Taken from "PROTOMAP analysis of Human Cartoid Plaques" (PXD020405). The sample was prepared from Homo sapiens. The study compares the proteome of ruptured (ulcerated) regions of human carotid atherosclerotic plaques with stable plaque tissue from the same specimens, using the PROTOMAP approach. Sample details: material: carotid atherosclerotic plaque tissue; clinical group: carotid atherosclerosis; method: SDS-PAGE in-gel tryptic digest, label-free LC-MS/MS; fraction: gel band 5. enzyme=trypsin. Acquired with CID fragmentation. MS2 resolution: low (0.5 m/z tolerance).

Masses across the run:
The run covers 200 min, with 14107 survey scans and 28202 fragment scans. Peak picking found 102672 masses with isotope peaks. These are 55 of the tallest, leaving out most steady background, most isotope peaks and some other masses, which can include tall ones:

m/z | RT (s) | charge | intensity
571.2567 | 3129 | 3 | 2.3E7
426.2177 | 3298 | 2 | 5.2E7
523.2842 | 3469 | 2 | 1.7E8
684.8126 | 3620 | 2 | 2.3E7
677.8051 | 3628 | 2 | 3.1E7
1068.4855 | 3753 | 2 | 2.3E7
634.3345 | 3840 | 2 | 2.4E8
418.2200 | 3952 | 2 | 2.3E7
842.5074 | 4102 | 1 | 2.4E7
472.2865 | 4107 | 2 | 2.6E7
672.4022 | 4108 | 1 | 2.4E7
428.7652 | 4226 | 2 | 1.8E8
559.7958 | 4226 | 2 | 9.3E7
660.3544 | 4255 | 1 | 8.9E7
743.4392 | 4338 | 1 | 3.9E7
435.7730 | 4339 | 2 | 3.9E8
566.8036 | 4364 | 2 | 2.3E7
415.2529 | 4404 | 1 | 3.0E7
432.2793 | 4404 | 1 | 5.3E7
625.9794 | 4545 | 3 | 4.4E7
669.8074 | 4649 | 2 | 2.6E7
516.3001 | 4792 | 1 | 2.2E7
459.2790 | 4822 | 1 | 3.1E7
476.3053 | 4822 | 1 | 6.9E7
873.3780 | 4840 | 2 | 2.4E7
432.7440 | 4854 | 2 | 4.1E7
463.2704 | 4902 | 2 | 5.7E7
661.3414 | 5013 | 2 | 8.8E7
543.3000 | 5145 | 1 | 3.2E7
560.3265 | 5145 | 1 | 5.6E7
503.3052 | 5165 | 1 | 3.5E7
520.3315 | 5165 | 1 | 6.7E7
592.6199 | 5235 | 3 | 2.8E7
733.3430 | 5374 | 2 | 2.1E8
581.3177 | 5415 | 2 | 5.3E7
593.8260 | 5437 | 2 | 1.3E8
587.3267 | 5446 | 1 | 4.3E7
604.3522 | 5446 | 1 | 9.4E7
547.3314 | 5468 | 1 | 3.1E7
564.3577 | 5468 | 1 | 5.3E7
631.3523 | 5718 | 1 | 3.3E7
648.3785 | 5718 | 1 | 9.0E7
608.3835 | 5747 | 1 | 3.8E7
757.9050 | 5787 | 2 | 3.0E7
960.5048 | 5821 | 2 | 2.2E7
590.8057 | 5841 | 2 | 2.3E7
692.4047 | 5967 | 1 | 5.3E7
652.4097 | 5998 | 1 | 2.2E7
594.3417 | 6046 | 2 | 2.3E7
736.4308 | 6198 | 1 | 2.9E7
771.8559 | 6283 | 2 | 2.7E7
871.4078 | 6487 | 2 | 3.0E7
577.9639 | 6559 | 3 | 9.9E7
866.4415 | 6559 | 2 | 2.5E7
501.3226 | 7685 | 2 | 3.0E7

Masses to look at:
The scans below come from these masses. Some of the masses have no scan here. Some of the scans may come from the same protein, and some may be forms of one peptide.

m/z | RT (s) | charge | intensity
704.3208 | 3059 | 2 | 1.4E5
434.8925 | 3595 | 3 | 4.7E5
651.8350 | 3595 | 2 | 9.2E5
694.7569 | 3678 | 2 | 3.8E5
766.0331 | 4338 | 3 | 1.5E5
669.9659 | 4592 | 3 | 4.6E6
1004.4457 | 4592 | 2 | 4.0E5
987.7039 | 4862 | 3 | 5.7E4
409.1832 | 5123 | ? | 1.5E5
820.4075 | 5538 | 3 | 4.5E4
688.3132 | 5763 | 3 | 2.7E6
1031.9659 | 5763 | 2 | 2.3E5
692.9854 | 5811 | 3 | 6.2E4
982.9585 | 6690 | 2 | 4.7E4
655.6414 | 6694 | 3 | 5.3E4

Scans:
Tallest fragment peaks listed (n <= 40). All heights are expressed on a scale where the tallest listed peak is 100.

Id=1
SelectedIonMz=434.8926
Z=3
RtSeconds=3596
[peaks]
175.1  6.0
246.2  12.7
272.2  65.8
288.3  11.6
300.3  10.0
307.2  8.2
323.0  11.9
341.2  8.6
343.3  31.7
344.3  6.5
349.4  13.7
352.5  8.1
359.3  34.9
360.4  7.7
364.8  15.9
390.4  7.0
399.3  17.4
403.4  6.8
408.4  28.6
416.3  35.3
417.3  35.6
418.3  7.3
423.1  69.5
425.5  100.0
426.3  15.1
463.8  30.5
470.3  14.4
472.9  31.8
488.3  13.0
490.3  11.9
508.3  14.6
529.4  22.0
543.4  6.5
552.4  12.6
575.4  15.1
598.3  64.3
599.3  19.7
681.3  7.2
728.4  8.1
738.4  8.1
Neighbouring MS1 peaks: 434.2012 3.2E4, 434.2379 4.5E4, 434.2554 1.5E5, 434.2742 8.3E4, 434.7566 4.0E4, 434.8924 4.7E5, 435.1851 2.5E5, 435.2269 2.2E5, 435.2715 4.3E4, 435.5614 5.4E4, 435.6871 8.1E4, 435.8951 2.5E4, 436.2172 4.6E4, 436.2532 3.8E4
Assignments: 175.1 -> y1 +R; 246.2 -> y2 +A; 359.3 -> y3 +L; 488.3 -> y4 +E; 575.4 -> y5 +S; 288.3 -> y5^2+; 417.3 -> y7^2+ +EE; 272.2 -> b2 +DR; 470.3 -> b4 +VV; 300.3 -> b5^2+ +E; 728.4 -> b6 +E; 364.8 -> b6^2+; 472.9 -> b8^2+ +SE; 529.4 -> b9^2+ +L; 399.3 -> b7-H2O^2+; 463.8 -> b8-H2O^2+; 343.3 -> a3; 408.4 -> b7^2+ or y7-H2O^2+; 360.4 -> y3 13C
Proposed peptide: DRVVEESELAR
Match probability: 99%

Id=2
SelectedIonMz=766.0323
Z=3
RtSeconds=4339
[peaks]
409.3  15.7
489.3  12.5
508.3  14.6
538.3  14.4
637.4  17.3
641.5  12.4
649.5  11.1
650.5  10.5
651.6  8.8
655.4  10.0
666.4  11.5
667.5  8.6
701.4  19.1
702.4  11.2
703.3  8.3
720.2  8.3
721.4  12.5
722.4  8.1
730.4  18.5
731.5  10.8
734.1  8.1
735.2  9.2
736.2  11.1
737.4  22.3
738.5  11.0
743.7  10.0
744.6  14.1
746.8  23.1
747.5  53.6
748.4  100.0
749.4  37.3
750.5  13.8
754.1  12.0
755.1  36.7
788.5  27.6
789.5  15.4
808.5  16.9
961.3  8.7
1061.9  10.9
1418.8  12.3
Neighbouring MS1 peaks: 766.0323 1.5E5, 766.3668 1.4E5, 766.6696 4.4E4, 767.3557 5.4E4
Assignments: 409.3 -> y3 +PHR; 538.3 -> y4 +E; 666.4 -> y5 +Q; 737.4 -> y6 +A; 808.5 -> y7 +A; 755.1 -> y12^2+; 788.5 -> b8; 1061.9 -> b19^2+ or y19-H2O^2+; 738.5 -> y6 13C; 789.5 -> b8 13C
Proposed peptide: RATTVTGTPC(pam)QDWAAQEPHR
Match probability: 35%

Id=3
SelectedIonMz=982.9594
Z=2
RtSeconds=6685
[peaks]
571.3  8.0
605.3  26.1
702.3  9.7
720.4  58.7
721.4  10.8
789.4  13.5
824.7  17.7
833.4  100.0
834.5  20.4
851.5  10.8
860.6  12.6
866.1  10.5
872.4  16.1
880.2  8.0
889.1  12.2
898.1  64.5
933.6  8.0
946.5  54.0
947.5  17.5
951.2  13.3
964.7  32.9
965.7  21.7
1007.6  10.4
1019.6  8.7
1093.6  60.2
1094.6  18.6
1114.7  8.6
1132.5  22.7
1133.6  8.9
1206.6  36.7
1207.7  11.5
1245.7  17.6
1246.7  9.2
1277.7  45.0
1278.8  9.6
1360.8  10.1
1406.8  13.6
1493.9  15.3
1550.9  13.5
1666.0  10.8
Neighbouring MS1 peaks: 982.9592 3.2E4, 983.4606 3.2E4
Assignments: 605.3 -> y5; 720.4 -> y6 +D; 833.4 -> y7 +L; 946.5 -> y8 +I; 1093.6 -> y9 +M(ox); 1206.6 -> y10 +L; 1277.7 -> y11 +A; 1406.8 -> y12 +E; 1493.9 -> y13 +S; 1550.9 -> y14 +G; 1666.0 -> y15 +N(deam); 898.1 -> y16^2+ +E; 872.4 -> b9; 1019.6 -> b10 +M(ox); 1132.5 -> b11 +I; 1245.7 -> b12 +L; 1360.8 -> b13 +D; 702.3 -> y6-H2O; 824.7 -> y15-H2O^2+; 889.1 -> y16-H2O^2+; 721.4 -> y6 13C; 834.5 -> y7 13C; 947.5 -> y8 13C; 1094.6 -> y9 13C; 1133.6 -> b11 13C; 1207.7 -> y10 13C; 1246.7 -> b12 13C; 1278.8 -> y11 13C
Proposed peptide: AVEN(deam)GSEALM(ox)ILDDQTNK
Match probability: 95%

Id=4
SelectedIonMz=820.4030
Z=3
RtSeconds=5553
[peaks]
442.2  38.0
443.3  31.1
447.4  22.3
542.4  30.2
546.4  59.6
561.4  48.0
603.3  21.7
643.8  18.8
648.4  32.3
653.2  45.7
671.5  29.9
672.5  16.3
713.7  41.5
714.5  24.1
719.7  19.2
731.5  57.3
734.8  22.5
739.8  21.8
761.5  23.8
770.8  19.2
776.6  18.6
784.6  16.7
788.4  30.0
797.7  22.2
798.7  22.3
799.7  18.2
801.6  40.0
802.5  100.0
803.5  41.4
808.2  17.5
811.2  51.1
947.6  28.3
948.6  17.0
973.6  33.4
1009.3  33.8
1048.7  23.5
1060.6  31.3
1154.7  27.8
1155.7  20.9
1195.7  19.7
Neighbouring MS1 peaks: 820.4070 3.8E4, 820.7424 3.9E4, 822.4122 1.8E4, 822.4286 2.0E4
Assignments: 442.2 -> y4; 671.5 -> y6 +TQ; 973.6 -> y9 +SSQ; 1060.6 -> y10 +S; 653.2 -> y12^2+ +PF; 1009.3 -> b19^2+; 734.8 -> b14-H2O^2+; 672.5 -> y6 13C
Proposed peptide: TGKQEAQ(deam)AGPWPFSSSQTQPAVR
Match probability: 35%
Other candidates: TGKQ(deam)EAQAGPWPFSSSQTQPAVR - 35%; TGKQEAQAGPWPFSSSQTQPAVR as its M+1 isotope - 5%

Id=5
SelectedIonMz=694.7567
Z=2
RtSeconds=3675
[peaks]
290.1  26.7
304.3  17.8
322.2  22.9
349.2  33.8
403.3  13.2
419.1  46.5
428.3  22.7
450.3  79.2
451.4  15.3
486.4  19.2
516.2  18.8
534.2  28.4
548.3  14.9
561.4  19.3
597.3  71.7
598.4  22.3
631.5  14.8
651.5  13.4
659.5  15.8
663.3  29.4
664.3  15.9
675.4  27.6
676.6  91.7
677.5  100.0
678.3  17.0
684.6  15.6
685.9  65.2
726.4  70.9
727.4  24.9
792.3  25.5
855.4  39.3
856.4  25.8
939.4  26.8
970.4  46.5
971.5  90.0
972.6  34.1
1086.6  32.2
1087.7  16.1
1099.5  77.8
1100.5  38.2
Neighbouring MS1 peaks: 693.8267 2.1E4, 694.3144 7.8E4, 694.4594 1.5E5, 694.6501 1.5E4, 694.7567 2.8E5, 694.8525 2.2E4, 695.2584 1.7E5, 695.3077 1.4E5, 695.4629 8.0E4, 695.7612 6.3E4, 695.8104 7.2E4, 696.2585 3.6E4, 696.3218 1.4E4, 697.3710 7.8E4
Assignments: 349.2 -> y2 +C(pam)R; 450.3 -> y3 +T; 597.3 -> y4 +F; 726.4 -> y5 +E; 855.4 -> y6 +E; 428.3 -> y6^2+; 970.4 -> y7 +D; 1099.5 -> y8 +E; 290.1 -> b2 +C(cam)E; 419.1 -> b3 +E; 534.2 -> b4 +D; 663.3 -> b5 +E; 792.3 -> b6 +E; 939.4 -> b7 +F; 516.2 -> b4-H2O; 685.9 -> precursor-H2O^2+; 451.4 -> y3 13C; 598.4 -> y4 13C; 664.3 -> b5 13C; 727.4 -> y5 13C; 856.4 -> y6 13C; 1100.5 -> y8 13C
Proposed peptide: C(cam)EEDEEFTC(pam)R
Match probability: 75%

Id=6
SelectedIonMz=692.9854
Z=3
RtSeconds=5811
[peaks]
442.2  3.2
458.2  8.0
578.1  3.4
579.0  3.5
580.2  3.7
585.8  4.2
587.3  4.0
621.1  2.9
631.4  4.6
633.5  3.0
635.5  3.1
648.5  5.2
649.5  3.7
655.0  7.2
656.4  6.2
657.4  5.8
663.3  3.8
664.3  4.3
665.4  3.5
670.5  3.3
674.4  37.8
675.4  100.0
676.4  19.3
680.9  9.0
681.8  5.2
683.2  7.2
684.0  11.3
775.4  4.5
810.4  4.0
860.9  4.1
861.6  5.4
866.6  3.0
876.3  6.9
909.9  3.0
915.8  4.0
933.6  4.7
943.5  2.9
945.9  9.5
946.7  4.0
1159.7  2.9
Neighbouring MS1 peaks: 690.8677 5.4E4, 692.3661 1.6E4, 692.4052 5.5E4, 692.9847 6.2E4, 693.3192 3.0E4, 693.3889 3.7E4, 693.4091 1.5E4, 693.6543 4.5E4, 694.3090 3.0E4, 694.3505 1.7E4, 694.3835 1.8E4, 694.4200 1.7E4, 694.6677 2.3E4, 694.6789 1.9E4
Assignments: nothing assigned
Proposed peptide: no reliable match

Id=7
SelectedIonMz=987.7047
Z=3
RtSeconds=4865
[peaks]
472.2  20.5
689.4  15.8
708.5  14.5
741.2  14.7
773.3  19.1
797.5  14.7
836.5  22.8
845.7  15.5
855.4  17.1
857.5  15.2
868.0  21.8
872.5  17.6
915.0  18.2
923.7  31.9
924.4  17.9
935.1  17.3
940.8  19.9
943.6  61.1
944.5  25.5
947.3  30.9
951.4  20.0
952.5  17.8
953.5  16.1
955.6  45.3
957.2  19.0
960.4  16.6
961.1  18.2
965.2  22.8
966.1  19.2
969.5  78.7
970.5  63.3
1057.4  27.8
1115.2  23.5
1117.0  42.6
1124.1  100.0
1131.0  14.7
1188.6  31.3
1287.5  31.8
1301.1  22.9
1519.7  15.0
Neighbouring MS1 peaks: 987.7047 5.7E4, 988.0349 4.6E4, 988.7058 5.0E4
Assignments: 708.5 -> y12^2+; 923.7 -> y16^2+; 1117.0 -> y19^2+ +PC(cam)E; 1188.6 -> y20^2+ +E(me); 1287.5 -> y22^2+ +PT; 1115.2 -> b9; 773.3 -> b13^2+; 1124.1 -> y10-NH3; 1301.1 -> y11 or b11
Proposed peptide: QC(cam)VPTE(me)PC(cam)EDAEDDC(cam)GNDFQC(cam)STGR
Match probability: 10%
Other candidates: QC(cam)VPTEPC(cam)E(me)DAEDDC(cam)GNDFQC(cam)STGR - 5%; QC(cam)VPTEPC(cam)EDAED(me)DC(cam)GNDFQC(cam)STGR - 5%; QC(cam)VPTEPC(cam)EDAEDD(me)C(cam)GNDFQC(cam)STGR - 5%
Localization is not certain.

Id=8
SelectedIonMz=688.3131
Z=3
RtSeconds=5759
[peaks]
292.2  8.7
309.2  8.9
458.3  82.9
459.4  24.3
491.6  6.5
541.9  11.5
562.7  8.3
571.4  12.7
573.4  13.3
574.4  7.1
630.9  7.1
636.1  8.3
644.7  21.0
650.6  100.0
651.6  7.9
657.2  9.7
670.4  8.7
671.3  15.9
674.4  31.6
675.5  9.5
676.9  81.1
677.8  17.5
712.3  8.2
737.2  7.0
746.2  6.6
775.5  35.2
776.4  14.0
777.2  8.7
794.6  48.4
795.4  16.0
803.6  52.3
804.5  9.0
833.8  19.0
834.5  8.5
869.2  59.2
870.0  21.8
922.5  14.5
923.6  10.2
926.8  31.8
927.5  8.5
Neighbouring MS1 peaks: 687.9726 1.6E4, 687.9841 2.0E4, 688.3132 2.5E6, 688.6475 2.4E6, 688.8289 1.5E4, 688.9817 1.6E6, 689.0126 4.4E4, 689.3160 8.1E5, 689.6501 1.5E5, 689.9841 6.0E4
Assignments: 458.3 -> y4; 573.4 -> y5 +D; 674.4 -> y6 +T; 775.5 -> y7 +T; 922.5 -> y8 +F; 541.9 -> y9^2+ +C(cam); 712.3 -> y12^2+ +GPW; 833.8 -> y14^2+ +DK; 869.2 -> y15^2+ +A; 926.8 -> y16^2+ +D; 650.6 -> y17^3+ +P; 491.6 -> b9^2+; 571.4 -> b10^2+ +C(cam); 746.2 -> b13^2+ +FTT; 803.6 -> b14^2+ +D; 309.2 -> b3-H2O; 636.1 -> b11-H2O^2+; 670.4 -> a7; 459.4 -> y4 13C; 675.5 -> y6 13C; 776.4 -> y7 13C; 923.6 -> y8 13C
Proposed peptide: NPDADKGPWC(cam)FTTDPSVR
Match probability: 99%

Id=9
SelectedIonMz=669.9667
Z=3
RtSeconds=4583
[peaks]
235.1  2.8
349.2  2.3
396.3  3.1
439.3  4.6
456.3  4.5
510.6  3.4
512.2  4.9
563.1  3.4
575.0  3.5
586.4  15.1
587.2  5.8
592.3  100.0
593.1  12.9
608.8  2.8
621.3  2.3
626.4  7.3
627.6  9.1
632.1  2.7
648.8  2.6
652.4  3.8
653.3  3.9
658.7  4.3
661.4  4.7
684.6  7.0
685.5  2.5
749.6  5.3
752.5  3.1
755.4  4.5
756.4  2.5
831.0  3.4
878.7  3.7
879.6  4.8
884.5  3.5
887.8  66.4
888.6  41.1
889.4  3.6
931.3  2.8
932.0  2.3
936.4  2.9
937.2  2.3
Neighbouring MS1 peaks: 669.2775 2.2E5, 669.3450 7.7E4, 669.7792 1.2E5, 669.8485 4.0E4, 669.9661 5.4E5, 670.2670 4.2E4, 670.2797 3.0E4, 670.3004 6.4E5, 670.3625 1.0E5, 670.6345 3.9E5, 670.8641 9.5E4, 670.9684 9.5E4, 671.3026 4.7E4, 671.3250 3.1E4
Assignments: 349.2 -> y2 +C(cam)R(me); 512.2 -> y3 +Y; 626.4 -> y4 +N; 755.4 -> y5 +E; 884.5 -> y6 +E; 684.6 -> y11^2+; 887.8 -> y15^2+; 931.3 -> y16^2+ +S; 235.1 -> b2 +FS; 563.1 -> b11^2+; 627.6 -> b12^2+ +E; 586.4 -> y15-H2O^3+ or y15-NH3^3+; 592.3 -> y9^2+ or y15^3+; 756.4 -> y5 13C
Proposed peptide: FSPATHPSEGLEENYC(cam)R(me)
Match probability: 90%

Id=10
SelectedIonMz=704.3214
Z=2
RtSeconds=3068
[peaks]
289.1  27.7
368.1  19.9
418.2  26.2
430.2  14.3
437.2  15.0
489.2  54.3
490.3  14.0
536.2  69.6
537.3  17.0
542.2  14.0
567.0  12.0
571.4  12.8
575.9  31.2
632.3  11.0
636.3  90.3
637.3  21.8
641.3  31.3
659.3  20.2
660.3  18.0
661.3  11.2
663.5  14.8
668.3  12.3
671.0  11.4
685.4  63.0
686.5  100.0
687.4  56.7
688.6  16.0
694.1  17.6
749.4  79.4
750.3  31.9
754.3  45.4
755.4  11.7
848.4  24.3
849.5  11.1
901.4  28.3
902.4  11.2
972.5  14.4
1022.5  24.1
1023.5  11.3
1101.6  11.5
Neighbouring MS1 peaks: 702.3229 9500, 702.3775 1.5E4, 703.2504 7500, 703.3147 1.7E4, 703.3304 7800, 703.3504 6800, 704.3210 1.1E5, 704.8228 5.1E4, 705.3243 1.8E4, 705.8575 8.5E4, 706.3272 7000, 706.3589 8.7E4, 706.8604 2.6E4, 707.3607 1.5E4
Assignments: 289.1 -> y2 +NR; 418.2 -> y3 +E; 489.2 -> y4 +A; 636.3 -> y5 +M(ox); 749.4 -> y6 +I; 848.4 -> y7 +V; 1022.5 -> y8 +C(pam); 575.9 -> y9^2+ +Q; 659.3 -> b5; 368.1 -> b3-H2O; 542.2 -> b4-H2O; 641.3 -> b5-H2O; 754.3 -> b6-H2O; 901.4 -> b7-H2O; 972.5 -> b8-H2O; 490.3 -> y4 13C; 637.3 -> y5 13C; 750.3 -> y6 13C; 755.4 -> b6-H2O 13C; 849.5 -> y7 13C; 902.4 -> b7-H2O 13C; 1023.5 -> y8 13C
Proposed peptide: EQQC(pam)VIM(ox)AENR
Match probability: 90%

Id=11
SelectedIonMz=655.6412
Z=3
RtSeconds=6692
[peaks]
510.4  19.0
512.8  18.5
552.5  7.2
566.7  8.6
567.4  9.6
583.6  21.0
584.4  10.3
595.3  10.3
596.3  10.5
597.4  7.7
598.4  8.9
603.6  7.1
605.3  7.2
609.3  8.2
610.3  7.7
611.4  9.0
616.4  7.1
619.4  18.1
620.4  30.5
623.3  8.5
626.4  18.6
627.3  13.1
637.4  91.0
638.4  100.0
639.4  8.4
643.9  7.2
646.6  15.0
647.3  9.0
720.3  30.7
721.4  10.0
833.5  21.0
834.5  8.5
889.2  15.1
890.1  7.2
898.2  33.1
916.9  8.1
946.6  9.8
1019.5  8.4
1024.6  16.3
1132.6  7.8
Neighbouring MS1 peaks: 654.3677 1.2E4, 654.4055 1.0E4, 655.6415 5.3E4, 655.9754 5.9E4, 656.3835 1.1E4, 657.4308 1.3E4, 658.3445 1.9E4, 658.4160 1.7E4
Same neutral mass as scan 3, in a different charge state and at about the same time. The peaks in common include that scan's b10, b11, y5, y6, y8 and y16^2+.
Assignments: 605.3 -> y5; 720.3 -> y6 +D; 946.6 -> y8 +IL; 898.2 -> y16^2+; 1019.5 -> b10; 510.4 -> b10^2+; 1132.6 -> b11 +I; 566.7 -> b11^2+; 623.3 -> b12^2+ +L; 833.5 -> y7 or y15^2+; 721.4 -> y6 13C
Proposed peptide: AVEN(deam)GSEALM(ox)ILDDQTNK
Match probability: 80%

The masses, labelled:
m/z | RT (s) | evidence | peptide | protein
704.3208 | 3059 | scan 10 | EQQC(pam)VIM(ox)AENR | PLG (or a close relative)
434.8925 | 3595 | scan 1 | DRVVEESELAR | C9
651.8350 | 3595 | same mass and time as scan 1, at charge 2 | DRVVEESELAR | C9
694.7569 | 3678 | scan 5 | C(cam)EEDEEFTC(pam)R (uncertain) | PLG, if the peptide is right
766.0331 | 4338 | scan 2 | RATTVTGTPC(pam)QDWAAQEPHR (only a guess) | PLG, if the peptide is right
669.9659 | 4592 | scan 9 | FSPATHPSEGLEENYC(cam)R(me) | PLG
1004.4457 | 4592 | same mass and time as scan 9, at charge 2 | FSPATHPSEGLEENYC(cam)R(me) | PLG
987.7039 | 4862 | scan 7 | QC(cam)VPTE(me)PC(cam)EDAEDDC(cam)GNDFQC(cam)STGR (only a guess) | C9, if the peptide is right
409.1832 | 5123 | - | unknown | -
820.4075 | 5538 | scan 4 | TGKQEAQ(deam)AGPWPFSSSQTQPAVR (only a guess) | DAB2, if the peptide is right
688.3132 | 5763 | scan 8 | NPDADKGPWC(cam)FTTDPSVR | PLG
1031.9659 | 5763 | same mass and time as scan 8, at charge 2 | NPDADKGPWC(cam)FTTDPSVR | PLG
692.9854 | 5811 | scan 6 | unknown | -
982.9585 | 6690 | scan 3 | AVEN(deam)GSEALM(ox)ILDDQTNK | DAB2
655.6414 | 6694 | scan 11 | AVEN(deam)GSEALM(ox)ILDDQTNK (uncertain) | DAB2, if the peptide is right

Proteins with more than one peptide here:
- Scans 8, 9 and 10: 3 peptides of Plasminogen (PLG, P00747). These scans cover residues 70-80, 137-153 and 428-445 of its 810 residues. 1 of the peptides could also come from a close relative. Scans 2 and 5 may belong here too.